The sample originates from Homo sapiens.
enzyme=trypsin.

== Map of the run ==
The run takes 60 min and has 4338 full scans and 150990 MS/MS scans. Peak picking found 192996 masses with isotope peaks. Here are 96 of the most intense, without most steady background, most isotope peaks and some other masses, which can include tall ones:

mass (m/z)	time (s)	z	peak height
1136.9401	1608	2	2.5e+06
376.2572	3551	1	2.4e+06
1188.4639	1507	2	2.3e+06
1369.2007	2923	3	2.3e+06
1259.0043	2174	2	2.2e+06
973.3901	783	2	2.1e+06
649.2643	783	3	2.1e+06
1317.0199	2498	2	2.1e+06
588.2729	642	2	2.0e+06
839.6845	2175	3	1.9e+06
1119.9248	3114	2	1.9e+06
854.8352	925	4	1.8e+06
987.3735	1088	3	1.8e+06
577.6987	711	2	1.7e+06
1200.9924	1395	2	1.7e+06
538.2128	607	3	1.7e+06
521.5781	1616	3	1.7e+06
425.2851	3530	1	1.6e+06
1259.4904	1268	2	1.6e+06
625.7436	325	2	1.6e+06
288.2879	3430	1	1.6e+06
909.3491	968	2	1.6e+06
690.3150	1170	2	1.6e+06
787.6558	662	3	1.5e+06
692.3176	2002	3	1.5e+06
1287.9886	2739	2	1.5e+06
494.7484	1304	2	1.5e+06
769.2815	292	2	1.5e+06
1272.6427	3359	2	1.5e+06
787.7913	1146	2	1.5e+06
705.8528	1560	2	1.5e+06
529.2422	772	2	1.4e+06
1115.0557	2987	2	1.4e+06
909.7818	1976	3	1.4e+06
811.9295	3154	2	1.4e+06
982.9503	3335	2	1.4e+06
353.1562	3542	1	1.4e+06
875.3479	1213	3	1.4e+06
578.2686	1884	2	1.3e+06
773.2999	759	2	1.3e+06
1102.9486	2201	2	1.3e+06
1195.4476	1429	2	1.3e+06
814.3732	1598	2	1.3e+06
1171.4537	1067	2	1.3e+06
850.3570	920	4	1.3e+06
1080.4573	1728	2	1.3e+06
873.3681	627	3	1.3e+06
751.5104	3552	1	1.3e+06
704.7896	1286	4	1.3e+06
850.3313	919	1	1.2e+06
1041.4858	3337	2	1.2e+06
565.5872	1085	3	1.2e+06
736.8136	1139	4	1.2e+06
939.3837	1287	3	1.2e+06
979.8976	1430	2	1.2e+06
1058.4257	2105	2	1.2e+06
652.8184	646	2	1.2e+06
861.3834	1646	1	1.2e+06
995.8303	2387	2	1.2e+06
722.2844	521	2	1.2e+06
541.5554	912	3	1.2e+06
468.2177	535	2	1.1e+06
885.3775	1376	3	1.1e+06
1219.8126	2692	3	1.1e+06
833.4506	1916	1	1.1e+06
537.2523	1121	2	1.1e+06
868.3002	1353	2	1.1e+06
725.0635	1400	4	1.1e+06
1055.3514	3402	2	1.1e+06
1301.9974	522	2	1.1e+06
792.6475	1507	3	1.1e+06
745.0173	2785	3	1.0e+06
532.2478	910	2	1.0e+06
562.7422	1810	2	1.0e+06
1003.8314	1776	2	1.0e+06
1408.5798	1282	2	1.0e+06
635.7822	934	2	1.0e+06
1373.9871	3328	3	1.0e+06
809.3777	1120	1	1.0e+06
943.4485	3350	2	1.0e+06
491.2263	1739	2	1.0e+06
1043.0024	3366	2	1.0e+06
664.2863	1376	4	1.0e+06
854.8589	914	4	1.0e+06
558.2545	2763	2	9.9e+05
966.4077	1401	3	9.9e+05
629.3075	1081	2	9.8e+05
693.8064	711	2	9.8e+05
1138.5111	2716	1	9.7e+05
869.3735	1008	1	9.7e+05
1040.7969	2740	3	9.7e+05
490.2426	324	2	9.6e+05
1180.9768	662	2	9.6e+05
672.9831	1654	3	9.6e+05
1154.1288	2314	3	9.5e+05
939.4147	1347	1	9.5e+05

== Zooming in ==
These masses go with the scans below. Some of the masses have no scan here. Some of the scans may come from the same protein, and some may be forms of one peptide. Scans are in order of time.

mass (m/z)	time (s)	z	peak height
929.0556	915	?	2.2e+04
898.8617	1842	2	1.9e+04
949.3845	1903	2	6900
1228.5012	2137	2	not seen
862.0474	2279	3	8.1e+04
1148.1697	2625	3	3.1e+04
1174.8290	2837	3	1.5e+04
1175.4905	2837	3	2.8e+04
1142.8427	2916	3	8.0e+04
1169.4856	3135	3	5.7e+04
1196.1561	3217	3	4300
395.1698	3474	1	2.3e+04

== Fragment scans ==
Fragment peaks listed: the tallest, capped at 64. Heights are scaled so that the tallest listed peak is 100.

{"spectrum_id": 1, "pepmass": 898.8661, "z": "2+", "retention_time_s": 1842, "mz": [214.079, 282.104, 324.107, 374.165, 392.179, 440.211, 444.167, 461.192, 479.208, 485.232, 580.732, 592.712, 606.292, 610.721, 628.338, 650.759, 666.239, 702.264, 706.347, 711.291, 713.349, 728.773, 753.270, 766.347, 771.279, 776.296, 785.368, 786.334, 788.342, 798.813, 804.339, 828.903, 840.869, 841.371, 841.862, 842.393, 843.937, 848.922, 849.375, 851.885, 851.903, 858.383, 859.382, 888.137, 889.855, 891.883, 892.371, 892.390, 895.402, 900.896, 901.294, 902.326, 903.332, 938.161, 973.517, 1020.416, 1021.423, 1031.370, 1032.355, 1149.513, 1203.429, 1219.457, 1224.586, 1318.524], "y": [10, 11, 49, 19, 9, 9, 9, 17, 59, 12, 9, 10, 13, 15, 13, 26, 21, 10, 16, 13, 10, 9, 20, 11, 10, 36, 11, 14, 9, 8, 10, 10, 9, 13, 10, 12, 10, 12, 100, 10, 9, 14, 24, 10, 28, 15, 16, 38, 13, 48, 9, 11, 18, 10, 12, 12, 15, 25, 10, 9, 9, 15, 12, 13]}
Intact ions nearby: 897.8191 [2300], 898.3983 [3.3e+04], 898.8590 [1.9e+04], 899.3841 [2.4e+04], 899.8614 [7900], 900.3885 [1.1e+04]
Peptide: RC[Carbamidomethyl]S[Phospho]VTSMESTVSSGTQ
Estimated confidence: 95%
Protein: Brefeldin A-inhibited guanine nucleotide-exchange protein 2 (ARFGEF2, Q9Y6D5)
Fragment ions:
ion	m/z
y4-H2O	374.17
y4	392.18
y5-H2O	461.19
y5	479.21
b4-H3PO4	485.23
b11-H2O²⁺	650.76
b5-H2O	666.24
b6-H2O	753.27
y8	766.35
b6	771.28
b7-H3PO4	804.34
parent-H2O²⁺	889.86
y9	895.40
b7	902.33
b9-H3PO4	1020.42
b9-H3PO4+i	1021.42
b8	1031.37
b10	1219.46
b11	1318.52

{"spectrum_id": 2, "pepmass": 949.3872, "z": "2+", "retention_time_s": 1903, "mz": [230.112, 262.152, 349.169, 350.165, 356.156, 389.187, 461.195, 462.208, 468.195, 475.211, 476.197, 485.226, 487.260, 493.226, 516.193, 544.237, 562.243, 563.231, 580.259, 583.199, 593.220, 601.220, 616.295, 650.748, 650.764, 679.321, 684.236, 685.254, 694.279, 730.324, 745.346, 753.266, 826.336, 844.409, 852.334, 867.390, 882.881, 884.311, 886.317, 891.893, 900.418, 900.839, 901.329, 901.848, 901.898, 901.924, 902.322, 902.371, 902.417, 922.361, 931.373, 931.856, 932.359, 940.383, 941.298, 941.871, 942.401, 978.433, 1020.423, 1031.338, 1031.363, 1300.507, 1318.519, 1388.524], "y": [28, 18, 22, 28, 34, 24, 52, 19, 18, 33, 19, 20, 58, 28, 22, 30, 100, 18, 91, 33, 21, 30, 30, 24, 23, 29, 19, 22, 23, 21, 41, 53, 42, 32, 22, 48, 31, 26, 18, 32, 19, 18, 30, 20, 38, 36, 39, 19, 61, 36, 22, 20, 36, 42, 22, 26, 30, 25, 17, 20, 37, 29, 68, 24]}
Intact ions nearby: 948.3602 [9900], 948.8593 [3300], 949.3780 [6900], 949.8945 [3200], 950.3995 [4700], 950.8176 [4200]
Against scan 1, the neutral mass is about 101.04 Da heavier. Recurring here: that scan's b7, b8 and b11. Shifted by that mass: scan 1's y4 to 493.23 (y5 here), y5 to 580.26 (y6 here), y8 to 867.39 (y9 here).
Peptide: RC[Carbamidomethyl]S[Phospho]VTSMESTVSSGTQT
Estimated confidence: 95%
Protein: Brefeldin A-inhibited guanine nucleotide-exchange protein 2 (ARFGEF2, Q9Y6D5)
Fragment ions:
ion	m/z
y2-H2O	230.11
y3	349.17
y5-H2O	475.21
y5-NH3	476.20
b4-H3PO4	485.23
y5	493.23
b8²⁺	516.19
y6-H2O	562.24
y6-NH3	563.23
y6	580.26
b4	583.20
b10-H2O²⁺	601.22
b11-H2O²⁺	650.76
y7	679.32
b5	684.24
b12-H2O²⁺	694.28
b6-H2O	753.27
y9	867.39
b7-H2O	884.31
b7	902.32
parent-H2O²⁺	940.38
y10-H2O	978.43
b9-H3PO4	1020.42
b8	1031.36
b11-H2O	1300.51
b11	1318.52
b12-NH3	1388.52

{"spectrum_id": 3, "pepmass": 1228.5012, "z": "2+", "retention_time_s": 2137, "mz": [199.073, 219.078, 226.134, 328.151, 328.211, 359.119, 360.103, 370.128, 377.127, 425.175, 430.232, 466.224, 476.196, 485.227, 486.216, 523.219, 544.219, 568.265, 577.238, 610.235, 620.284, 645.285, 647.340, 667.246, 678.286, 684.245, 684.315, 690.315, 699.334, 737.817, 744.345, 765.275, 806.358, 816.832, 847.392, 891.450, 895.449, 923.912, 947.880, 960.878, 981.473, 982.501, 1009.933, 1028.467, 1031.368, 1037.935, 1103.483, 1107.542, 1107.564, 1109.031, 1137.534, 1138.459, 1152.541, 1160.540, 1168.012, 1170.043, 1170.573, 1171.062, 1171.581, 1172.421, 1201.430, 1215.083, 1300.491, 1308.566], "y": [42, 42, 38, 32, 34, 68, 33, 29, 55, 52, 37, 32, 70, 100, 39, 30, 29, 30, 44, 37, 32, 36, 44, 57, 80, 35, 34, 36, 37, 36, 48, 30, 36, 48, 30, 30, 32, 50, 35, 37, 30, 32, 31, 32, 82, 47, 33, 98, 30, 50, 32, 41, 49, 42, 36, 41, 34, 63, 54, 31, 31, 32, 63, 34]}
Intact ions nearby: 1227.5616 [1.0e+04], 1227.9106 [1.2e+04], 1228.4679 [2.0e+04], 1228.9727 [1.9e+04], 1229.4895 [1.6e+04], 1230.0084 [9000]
Peptide: RC[Carbamidomethyl]S[Phospho]VTSMESTVSSGTQTTVQDD
Estimated confidence: 80%
Could also be: something unlisted - 20%
Protein: Brefeldin A-inhibited guanine nucleotide-exchange protein 2 (ARFGEF2, Q9Y6D5), if the peptide is right
Fragment ions:
ion	m/z
y3-H2O	359.12
y3-NH3	360.10
y3	377.13
y4	476.20
b4-H3PO4	485.23
y5	577.24
y6	678.29
b5	684.25
y7	806.36
b15-H2O²⁺	816.83
b8	1031.37
y11	1138.46
b10-H2O	1201.43
b11-H2O	1300.49

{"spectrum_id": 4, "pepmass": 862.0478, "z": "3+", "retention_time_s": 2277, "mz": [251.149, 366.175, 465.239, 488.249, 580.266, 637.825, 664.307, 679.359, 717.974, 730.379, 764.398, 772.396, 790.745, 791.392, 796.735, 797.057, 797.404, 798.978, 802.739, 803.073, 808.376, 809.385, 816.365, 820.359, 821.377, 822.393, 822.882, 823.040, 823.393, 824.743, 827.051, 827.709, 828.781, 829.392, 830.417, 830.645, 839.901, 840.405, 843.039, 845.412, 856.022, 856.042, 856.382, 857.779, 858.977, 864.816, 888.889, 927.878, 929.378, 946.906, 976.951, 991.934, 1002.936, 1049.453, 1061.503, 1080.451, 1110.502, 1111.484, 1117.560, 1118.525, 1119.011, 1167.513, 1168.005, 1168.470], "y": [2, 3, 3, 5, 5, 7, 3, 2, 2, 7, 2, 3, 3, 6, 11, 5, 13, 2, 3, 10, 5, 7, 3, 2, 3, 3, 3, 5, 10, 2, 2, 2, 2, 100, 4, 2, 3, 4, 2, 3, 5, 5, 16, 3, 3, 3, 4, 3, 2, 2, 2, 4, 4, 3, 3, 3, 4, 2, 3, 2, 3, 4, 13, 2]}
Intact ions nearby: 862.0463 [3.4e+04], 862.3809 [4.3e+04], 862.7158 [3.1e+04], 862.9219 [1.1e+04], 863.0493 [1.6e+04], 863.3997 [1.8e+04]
Peptide: HLDVDLDRQS[Phospho]LS[Phospho]SIDKNPSER
Estimated confidence: 50%
Could also be: HLDVDLDRQS[Phospho]LSS[Phospho]IDKNPSER - 40%; HLDVDLDRQSLS[Phospho]S[Phospho]IDKNPSER - 5%
Protein: Brefeldin A-inhibited guanine nucleotide-exchange protein 2 (ARFGEF2, Q9Y6D5)
Fragment ions, assuming the first:
ion	m/z
b2	251.15
b3	366.18
b4	465.24
y4	488.25
b5	580.27
b11-H3PO4²⁺	637.83
y6	730.38
b7	808.38
y20³⁺	816.37
b14-H3PO4²⁺	821.38
parent-H3PO4³⁺	829.39
y14-H3PO4²⁺	839.90
y14-H3PO4²⁺+i	840.41
y7	845.41
parent-H2O³⁺	856.04
parent-NH3³⁺	856.38
y14²⁺	888.89
b15²⁺	927.88
b16²⁺	991.93
y16²⁺	1002.94
y19-H3PO4²⁺	1118.53
y19²⁺	1167.51

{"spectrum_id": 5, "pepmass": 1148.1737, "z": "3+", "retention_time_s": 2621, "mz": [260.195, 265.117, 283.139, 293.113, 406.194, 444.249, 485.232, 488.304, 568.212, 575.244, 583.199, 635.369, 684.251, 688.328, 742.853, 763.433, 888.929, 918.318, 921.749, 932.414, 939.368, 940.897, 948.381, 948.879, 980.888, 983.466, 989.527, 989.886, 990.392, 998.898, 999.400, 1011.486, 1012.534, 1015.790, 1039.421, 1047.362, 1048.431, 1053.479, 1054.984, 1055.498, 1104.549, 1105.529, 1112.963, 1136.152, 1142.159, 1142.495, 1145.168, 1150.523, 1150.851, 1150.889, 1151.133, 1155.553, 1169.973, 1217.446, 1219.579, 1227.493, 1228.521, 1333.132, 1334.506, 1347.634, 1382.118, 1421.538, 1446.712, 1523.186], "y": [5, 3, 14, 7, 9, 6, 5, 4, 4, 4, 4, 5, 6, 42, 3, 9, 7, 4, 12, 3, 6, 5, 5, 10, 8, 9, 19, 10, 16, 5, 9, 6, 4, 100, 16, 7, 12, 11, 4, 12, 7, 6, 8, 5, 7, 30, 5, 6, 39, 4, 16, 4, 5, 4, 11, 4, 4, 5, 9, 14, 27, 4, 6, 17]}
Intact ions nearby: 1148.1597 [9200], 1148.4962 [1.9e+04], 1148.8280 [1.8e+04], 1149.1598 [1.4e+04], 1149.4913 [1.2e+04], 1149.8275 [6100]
Peptide: RC[Carbamidomethyl]S[Phospho]VTSM[Oxidation]ESTVSSGTQTTVQDDPEQFEVIK
Estimated confidence: 95%
Protein: Brefeldin A-inhibited guanine nucleotide-exchange protein 2 (ARFGEF2, Q9Y6D5)
Fragment ions:
ion	m/z
y2	260.20
b4-H3PO4	485.23
y4	488.30
b4	583.20
y5	635.37
b5	684.25
y6	763.43
y15²⁺	888.93
b7	918.32
b17-H2O²⁺	939.37
b17²⁺	948.38
b17²⁺+i	948.88
y8	989.53
b18-H2O²⁺	989.89
b18-NH3²⁺	990.39
b18²⁺	998.90
b18²⁺+i	999.40
y18²⁺	1011.49
b19-H2O²⁺	1039.42
b8	1047.36
b19²⁺	1048.43
y19²⁺	1054.98
y9	1104.55
parent-H2O³⁺	1142.16
parent-NH3³⁺	1142.50
b21²⁺	1169.97
b10-H2O	1217.45
y10	1219.58
b22²⁺	1227.49
b11	1334.51
y11	1347.63
b12	1421.54
y12	1446.71

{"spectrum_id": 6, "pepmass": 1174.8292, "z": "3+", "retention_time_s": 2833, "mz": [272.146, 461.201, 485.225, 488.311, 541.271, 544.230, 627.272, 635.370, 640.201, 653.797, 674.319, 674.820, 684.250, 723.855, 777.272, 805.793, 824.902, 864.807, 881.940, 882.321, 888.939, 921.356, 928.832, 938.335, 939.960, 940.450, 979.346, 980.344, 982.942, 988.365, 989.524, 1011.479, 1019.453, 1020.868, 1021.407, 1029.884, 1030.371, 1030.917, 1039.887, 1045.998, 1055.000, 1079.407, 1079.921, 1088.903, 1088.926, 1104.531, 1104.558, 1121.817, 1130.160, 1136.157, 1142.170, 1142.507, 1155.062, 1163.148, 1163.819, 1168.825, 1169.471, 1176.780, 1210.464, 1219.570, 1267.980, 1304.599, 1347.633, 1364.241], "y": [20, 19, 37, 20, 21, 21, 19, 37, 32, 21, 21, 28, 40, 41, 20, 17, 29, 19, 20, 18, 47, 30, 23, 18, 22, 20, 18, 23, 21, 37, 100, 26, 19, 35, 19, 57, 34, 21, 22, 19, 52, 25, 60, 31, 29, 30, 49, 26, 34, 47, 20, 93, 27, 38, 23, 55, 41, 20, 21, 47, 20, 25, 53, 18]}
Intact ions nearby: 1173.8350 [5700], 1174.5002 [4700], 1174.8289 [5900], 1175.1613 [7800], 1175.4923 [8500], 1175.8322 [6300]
Peptide: RC[Carbamidomethyl]S[Phospho]VTSM[Oxidation]ES[Phospho]TVSSGTQTTVQDDPEQFEVIK
Estimated confidence: 35%
Could also be: RC[Carbamidomethyl]S[Phospho]VTS[Phospho]M[Oxidation]ESTVSSGTQTTVQDDPEQFEVIK - 30%; RC[Carbamidomethyl]S[Phospho]VTSM[Oxidation]EST[Phospho]VSSGTQTTVQDDPEQFEVIK - 10%; RC[Carbamidomethyl]S[Phospho]VTSM[Oxidation]ESTVS[Phospho]SGTQTTVQDDPEQFEVIK - 5%; something unlisted - 20%
Protein: Brefeldin A-inhibited guanine nucleotide-exchange protein 2 (ARFGEF2, Q9Y6D5), if the peptide is right
Fragment ions, assuming the first:
ion	m/z
b4-H3PO4	485.23
y4	488.31
y5	635.37
y11²⁺	674.32
y11²⁺+i	674.82
b5	684.25
y12²⁺	723.86
y14²⁺	824.90
b15-H2O²⁺	864.81
y15²⁺	888.94
b16-H2O²⁺	928.83
b17-H2O²⁺	979.35
b17²⁺	988.37
y8	989.52
y18²⁺	1011.48
b18-H2O²⁺	1029.88
b18-NH3²⁺	1030.37
y19-H2O²⁺	1046.00
y19²⁺	1055.00
b19-H2O²⁺	1079.41
b19-NH3²⁺	1079.92
y20²⁺	1104.53
y9	1104.56
parent-H3PO4³⁺	1142.17
y21²⁺	1155.06
parent-H2O³⁺	1168.83
y10	1219.57
y11	1347.63

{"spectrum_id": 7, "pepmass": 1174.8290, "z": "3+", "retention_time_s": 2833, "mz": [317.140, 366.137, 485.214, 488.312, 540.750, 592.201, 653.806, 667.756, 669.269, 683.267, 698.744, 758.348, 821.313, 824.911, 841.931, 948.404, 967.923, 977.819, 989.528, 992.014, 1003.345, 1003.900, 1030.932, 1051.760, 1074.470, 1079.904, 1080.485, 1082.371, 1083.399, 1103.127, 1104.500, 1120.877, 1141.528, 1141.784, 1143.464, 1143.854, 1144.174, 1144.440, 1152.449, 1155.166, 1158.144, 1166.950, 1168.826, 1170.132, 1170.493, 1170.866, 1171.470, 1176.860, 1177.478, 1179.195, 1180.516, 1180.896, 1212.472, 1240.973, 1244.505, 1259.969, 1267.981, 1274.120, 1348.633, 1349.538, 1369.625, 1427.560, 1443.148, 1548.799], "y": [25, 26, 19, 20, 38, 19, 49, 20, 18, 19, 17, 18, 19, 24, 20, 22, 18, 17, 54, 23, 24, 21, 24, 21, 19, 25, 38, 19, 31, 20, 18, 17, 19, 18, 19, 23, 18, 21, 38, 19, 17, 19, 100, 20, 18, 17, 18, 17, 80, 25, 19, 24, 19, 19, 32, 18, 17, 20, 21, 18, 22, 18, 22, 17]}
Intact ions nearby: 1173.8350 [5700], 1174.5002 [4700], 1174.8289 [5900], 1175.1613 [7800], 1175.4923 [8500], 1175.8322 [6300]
Peptide: no confident match

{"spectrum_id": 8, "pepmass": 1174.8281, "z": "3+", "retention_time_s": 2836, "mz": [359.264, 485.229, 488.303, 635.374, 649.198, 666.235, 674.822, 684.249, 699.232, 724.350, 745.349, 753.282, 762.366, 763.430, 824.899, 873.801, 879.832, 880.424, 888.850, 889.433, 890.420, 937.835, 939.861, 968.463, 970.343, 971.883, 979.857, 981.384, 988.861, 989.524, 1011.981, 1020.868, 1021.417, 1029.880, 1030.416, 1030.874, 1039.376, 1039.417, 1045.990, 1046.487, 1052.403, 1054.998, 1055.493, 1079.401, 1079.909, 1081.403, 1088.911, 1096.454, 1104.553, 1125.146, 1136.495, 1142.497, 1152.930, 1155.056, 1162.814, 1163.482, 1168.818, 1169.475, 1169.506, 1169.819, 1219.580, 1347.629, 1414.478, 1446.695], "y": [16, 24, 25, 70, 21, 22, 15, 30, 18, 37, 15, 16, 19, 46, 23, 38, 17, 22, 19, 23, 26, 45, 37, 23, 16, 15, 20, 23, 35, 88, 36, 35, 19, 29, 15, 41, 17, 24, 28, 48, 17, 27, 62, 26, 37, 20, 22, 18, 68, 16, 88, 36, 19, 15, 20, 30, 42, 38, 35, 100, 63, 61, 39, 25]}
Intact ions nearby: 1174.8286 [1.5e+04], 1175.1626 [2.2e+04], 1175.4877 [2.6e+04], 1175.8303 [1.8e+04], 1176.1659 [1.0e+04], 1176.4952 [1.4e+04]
Peptide: RC[Carbamidomethyl]S[Phospho]VTS[Phospho]M[Oxidation]ESTVSSGTQTTVQDDPEQFEVIK
Estimated confidence: 35%
Could also be: RC[Carbamidomethyl]S[Phospho]VTSM[Oxidation]ES[Phospho]TVSSGTQTTVQDDPEQFEVIK - 25%; RC[Carbamidomethyl]S[Phospho]VT[Phospho]SM[Oxidation]ESTVSSGTQTTVQDDPEQFEVIK - 10%; RC[Carbamidomethyl]S[Phospho]VTSM[Oxidation]ESTVS[Phospho]SGTQTTVQDDPEQFEVIK - 5%; something unlisted - 25%
Protein: Brefeldin A-inhibited guanine nucleotide-exchange protein 2 (ARFGEF2, Q9Y6D5), if the peptide is right
Fragment ions, assuming the first:
ion	m/z
y3	359.26
b4-H3PO4	485.23
y4	488.30
y5	635.37
b10-H2O²⁺	649.20
b5-H2O	666.24
b5	684.25
b11-NH3²⁺	699.23
y6	763.43
y14²⁺	824.90
b15²⁺	873.80
y15-NH3²⁺	880.42
b16-H3PO4²⁺	888.85
b16²⁺	937.84
b17-NH3²⁺	979.86
y8	989.52
b18-H2O²⁺	1029.88
b19-H3PO4²⁺	1039.42
y19-H2O²⁺	1045.99
y19-NH3²⁺	1046.49
y19²⁺	1055.00
y19²⁺+i	1055.49
b19-H2O²⁺	1079.40
b19-NH3²⁺	1079.91
y9	1104.55
y21²⁺	1155.06
parent-H2O³⁺	1168.82
y10	1219.58
y11	1347.63
b11	1414.48
y12	1446.70

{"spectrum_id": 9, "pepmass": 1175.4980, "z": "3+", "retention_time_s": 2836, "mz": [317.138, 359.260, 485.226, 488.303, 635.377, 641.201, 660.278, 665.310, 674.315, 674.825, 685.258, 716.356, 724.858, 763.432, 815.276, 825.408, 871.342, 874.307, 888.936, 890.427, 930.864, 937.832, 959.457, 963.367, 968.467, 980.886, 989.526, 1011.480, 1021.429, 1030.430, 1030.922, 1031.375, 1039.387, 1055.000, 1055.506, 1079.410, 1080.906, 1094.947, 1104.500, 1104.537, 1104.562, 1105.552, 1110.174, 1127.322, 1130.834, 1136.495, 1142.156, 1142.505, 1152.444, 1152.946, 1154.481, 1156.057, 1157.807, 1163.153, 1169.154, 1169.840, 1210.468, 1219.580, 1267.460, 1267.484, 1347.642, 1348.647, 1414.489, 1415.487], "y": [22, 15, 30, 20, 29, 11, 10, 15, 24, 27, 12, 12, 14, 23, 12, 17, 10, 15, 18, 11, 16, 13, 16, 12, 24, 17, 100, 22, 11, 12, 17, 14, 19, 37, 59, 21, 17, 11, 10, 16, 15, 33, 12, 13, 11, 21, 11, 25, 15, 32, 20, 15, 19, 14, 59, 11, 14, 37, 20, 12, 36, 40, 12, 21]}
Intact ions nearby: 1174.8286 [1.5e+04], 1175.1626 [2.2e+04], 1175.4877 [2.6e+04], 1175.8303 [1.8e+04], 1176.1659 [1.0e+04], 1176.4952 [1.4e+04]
Peptide: RC[Carbamidomethyl]S[Phospho]VTS[Phospho]M[Oxidation]ESTVSSGTQTTVQDDPEQFEVIK selected as M+2
Estimated confidence: 50%
Could also be: RC[Carbamidomethyl]S[Phospho]VT[Phospho]SM[Oxidation]ESTVSSGTQTTVQDDPEQFEVIK selected as M+2 - 20%; RC[Carbamidomethyl]S[Phospho]VTSM[Oxidation]ES[Phospho]TVSSGTQTTVQDDPEQFEVIK selected as M+2 - 10%; something unlisted - 20%
Protein: Brefeldin A-inhibited guanine nucleotide-exchange protein 2 (ARFGEF2, Q9Y6D5)
Fragment ions, assuming the first:
ion	m/z
b2	317.14
y3	359.26
b4-H3PO4	485.23
y4	488.30
y5	635.38
y11-H2O²⁺	665.31
y11²⁺	674.32
y6	763.43
y15²⁺	888.94
b16²⁺	937.83
y17-NH3²⁺	959.46
y8	989.53
y18²⁺	1011.48
y19²⁺	1055.00
y19²⁺+i	1055.51
b19-H2O²⁺	1079.41
y20²⁺	1104.54
y9	1104.56
b8	1127.32
parent-H3PO4³⁺	1142.16
b20²⁺	1152.44
b20²⁺+i	1152.95
parent-NH3³⁺	1169.15
y10	1219.58
b22²⁺	1267.48
y11	1347.64
y11+i	1348.65
b11	1414.49
b11+i	1415.49

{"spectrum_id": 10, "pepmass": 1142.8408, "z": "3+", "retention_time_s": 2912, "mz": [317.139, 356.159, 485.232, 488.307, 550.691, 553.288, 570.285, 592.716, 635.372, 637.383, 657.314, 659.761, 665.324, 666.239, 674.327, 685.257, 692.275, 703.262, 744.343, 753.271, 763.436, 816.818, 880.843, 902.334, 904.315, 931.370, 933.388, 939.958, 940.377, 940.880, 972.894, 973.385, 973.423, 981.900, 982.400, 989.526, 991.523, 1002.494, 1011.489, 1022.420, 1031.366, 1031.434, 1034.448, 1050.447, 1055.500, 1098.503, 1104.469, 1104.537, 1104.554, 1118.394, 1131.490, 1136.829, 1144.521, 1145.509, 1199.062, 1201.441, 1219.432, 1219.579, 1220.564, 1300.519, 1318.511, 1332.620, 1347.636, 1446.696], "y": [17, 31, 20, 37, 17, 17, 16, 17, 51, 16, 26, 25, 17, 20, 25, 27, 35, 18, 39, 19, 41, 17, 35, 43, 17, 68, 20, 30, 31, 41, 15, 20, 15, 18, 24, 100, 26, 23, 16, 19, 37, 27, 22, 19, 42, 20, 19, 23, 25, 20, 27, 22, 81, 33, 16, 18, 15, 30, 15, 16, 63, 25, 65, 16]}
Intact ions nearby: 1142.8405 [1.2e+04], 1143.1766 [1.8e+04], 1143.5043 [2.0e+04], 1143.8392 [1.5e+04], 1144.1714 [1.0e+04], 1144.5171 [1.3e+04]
Compared with scan 5, the neutral mass is about 16.00 Da lighter. The peaks in common include that scan's y5, y6, y8, y9, y10, y11, y12 and y18²⁺. Moved by the same mass, divided by the ion's charge: that scan's b7 to 902.33, b8 to 1031.37, b11 to 1318.51, b17²⁺ to 940.38.
Peptide: RC[Carbamidomethyl]S[Phospho]VTSMESTVSSGTQTTVQDDPEQFEVIK
Estimated confidence: 90%
Could also be: RC[Carbamidomethyl]SVTS[Phospho]MESTVSSGTQTTVQDDPEQFEVIK - 5%
Protein: Brefeldin A-inhibited guanine nucleotide-exchange protein 2 (ARFGEF2, Q9Y6D5)
Fragment ions, assuming the first:
ion	m/z
b2	317.14
b4-H3PO4	485.23
y4	488.31
b9-H2O²⁺	550.69
y5	635.37
b11²⁺	659.76
y11-H2O²⁺	665.32
b5-H2O	666.24
y11²⁺	674.33
b6-H2O	753.27
y6	763.44
b15-H2O²⁺	816.82
b16-H2O²⁺	880.84
b7	902.33
b17-H2O²⁺	931.37
b8-H3PO4	933.39
b17²⁺	940.38
b17²⁺+i	940.88
b18-H2O²⁺	981.90
b18-NH3²⁺	982.40
y8	989.53
y18-H2O²⁺	1002.49
y18²⁺	1011.49
b8	1031.37
b19-H2O²⁺	1031.43
b20²⁺	1104.47
y20²⁺	1104.54
y9	1104.55
b9	1118.39
parent-H2O³⁺	1136.83
b10-H2O	1201.44
b10	1219.43
y10	1219.58
b11-H2O	1300.52
b11	1318.51
y11	1347.64
y12	1446.70

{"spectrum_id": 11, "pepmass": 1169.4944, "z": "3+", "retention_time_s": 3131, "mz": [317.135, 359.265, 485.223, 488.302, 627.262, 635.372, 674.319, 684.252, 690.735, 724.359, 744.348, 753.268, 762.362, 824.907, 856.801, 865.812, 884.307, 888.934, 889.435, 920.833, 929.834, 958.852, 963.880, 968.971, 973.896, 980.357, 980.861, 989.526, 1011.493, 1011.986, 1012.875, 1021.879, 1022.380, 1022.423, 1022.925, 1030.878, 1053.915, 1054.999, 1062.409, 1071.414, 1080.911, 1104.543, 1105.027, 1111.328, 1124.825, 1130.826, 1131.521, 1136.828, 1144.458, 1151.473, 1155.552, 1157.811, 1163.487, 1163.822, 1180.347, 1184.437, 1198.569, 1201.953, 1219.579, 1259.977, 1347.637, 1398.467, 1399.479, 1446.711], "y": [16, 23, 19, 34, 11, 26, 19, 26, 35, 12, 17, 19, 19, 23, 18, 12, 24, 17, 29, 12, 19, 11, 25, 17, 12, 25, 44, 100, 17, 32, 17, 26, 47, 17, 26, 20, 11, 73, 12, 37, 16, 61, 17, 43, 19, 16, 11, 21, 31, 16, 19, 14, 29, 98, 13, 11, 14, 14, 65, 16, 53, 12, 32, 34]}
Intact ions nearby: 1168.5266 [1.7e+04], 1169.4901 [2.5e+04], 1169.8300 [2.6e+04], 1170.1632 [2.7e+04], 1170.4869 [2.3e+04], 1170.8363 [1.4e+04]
Compared with scan 10, the neutral mass is about 79.96 Da heavier. The peaks in common include scan 10's y5, y8, y9, y10, y11, y11²⁺, y12 and y18²⁺. Shifted by that mass, divided by the ion's charge: that scan's b8 to 1111.33, b11 to 1398.47, b17²⁺ to 980.36, b20²⁺ to 1144.46.
Peptide: RC[Carbamidomethyl]S[Phospho]VTS[Phospho]MESTVSSGTQTTVQDDPEQFEVIK
Estimated confidence: 75%
Could also be: RC[Carbamidomethyl]S[Phospho]VT[Phospho]SMESTVSSGTQTTVQDDPEQFEVIK - 15%; RC[Carbamidomethyl]SVT[Phospho]S[Phospho]MESTVSSGTQTTVQDDPEQFEVIK - 10%
Protein: Brefeldin A-inhibited guanine nucleotide-exchange protein 2 (ARFGEF2, Q9Y6D5)
Fragment ions, assuming the first:
ion	m/z
b2	317.14
y3	359.27
b4-H3PO4	485.22
y4	488.30
y5	635.37
y11²⁺	674.32
b5	684.25
b11-H2O²⁺	690.74
b6-H3PO4	753.27
y14²⁺	824.91
b15-H2O²⁺	856.80
b15²⁺	865.81
b7-H3PO4	884.31
y15²⁺	888.93
y15²⁺+i	889.44
b16-H2O²⁺	920.83
b16²⁺	929.83
b17²⁺	980.36
b17²⁺+i	980.86
y8	989.53
y18²⁺	1011.49
b18-H2O²⁺	1021.88
b18-NH3²⁺	1022.38
b18²⁺	1030.88
y19²⁺	1055.00
b19-H2O²⁺	1071.41
y9	1104.54
b8	1111.33
parent-H3PO4³⁺	1136.83
b20²⁺	1144.46
parent-H2O³⁺	1163.49
parent-NH3³⁺	1163.82
b9-H2O	1180.35
y22²⁺	1198.57
b21²⁺	1201.95
y10	1219.58
y11	1347.64
b11	1398.47
y12	1446.71

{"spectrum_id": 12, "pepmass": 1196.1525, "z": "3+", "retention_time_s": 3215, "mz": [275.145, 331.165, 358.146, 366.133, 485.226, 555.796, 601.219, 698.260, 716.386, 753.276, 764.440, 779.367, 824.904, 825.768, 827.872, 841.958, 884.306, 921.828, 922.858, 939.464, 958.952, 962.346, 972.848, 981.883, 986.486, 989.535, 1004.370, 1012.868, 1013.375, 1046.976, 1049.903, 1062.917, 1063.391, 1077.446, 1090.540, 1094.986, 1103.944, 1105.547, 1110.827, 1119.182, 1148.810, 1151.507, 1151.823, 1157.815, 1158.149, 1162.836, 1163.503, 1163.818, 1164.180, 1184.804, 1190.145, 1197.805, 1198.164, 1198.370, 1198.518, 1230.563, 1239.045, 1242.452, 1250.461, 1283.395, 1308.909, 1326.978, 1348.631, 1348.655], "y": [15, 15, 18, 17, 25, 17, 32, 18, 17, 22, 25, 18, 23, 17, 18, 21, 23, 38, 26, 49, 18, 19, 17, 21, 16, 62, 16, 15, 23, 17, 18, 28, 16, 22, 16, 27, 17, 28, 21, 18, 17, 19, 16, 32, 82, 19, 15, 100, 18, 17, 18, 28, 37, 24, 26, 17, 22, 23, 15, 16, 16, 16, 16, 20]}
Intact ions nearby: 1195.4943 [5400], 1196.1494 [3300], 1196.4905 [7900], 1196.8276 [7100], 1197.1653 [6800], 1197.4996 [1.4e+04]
Peptide: RC[Carbamidomethyl]S[Phospho]VTS[Phospho]MESTVSSGTQTT[Phospho]VQDDPEQFEVIK
Estimated confidence: 10%
Could also be: RC[Carbamidomethyl]S[Phospho]VTS[Phospho]MESTVSS[Phospho]GTQTTVQDDPEQFEVIK - 10%; RC[Carbamidomethyl]S[Phospho]VTS[Phospho]MESTVS[Phospho]SGTQTTVQDDPEQFEVIK - 10%; RC[Carbamidomethyl]S[Phospho]VTS[Phospho]MESTVSSGTQT[Phospho]TVQDDPEQFEVIK - 10%; something unlisted - 60%
Protein: Brefeldin A-inhibited guanine nucleotide-exchange protein 2 (ARFGEF2, Q9Y6D5), if the peptide is right
Fragment ions, assuming the first:
ion	m/z
b4-H3PO4	485.23
b10-H3PO4²⁺	601.22
b6-H3PO4	753.28
b7-H3PO4	884.31
y17-H3PO4²⁺	958.95
y8	989.54
b8-H3PO4	1013.38
y19²⁺	1094.99
parent-H3PO4³⁺	1163.50
parent-H2O³⁺	1190.15
b9	1198.37
b22-H3PO4²⁺	1250.46

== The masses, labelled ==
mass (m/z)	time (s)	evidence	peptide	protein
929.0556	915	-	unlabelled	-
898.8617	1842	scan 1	RC[Carbamidomethyl]S[Phospho]VTSMESTVSSGTQ	ARFGEF2
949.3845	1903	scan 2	RC[Carbamidomethyl]S[Phospho]VTSMESTVSSGTQT	ARFGEF2
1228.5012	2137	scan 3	RC[Carbamidomethyl]S[Phospho]VTSMESTVSSGTQTTVQDD (uncertain)	ARFGEF2, if the peptide is right
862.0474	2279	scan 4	HLDVDLDRQS[Phospho]LS[Phospho]SIDKNPSER (site uncertain)	ARFGEF2
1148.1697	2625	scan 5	RC[Carbamidomethyl]S[Phospho]VTSM[Oxidation]ESTVSSGTQTTVQDDPEQFEVIK	ARFGEF2
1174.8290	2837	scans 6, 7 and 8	RC[Carbamidomethyl]S[Phospho]VTS[Phospho]M[Oxidation]ESTVSSGTQTTVQDDPEQFEVIK (only a guess)	ARFGEF2, if the peptide is right
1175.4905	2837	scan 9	RC[Carbamidomethyl]S[Phospho]VTS[Phospho]M[Oxidation]ESTVSSGTQTTVQDDPEQFEVIK selected as M+2 (site uncertain)	ARFGEF2
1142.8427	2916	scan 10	RC[Carbamidomethyl]S[Phospho]VTSMESTVSSGTQTTVQDDPEQFEVIK (site uncertain)	ARFGEF2
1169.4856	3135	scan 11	RC[Carbamidomethyl]S[Phospho]VTS[Phospho]MESTVSSGTQTTVQDDPEQFEVIK (site uncertain)	ARFGEF2
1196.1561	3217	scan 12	RC[Carbamidomethyl]S[Phospho]VTS[Phospho]MESTVSSGTQTT[Phospho]VQDDPEQFEVIK (only a guess)	ARFGEF2, if the peptide is right
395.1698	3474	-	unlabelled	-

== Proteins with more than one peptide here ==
- Scans 1, 2, 4, 5, 9, 10 and 11: 4 peptides of Brefeldin A-inhibited guanine nucleotide-exchange protein 2 (ARFGEF2, Q9Y6D5). These scans cover residues 612-641 and 1502-1522 of its 1785 residues. Scans 3, 6, 8 and 12 may belong here too.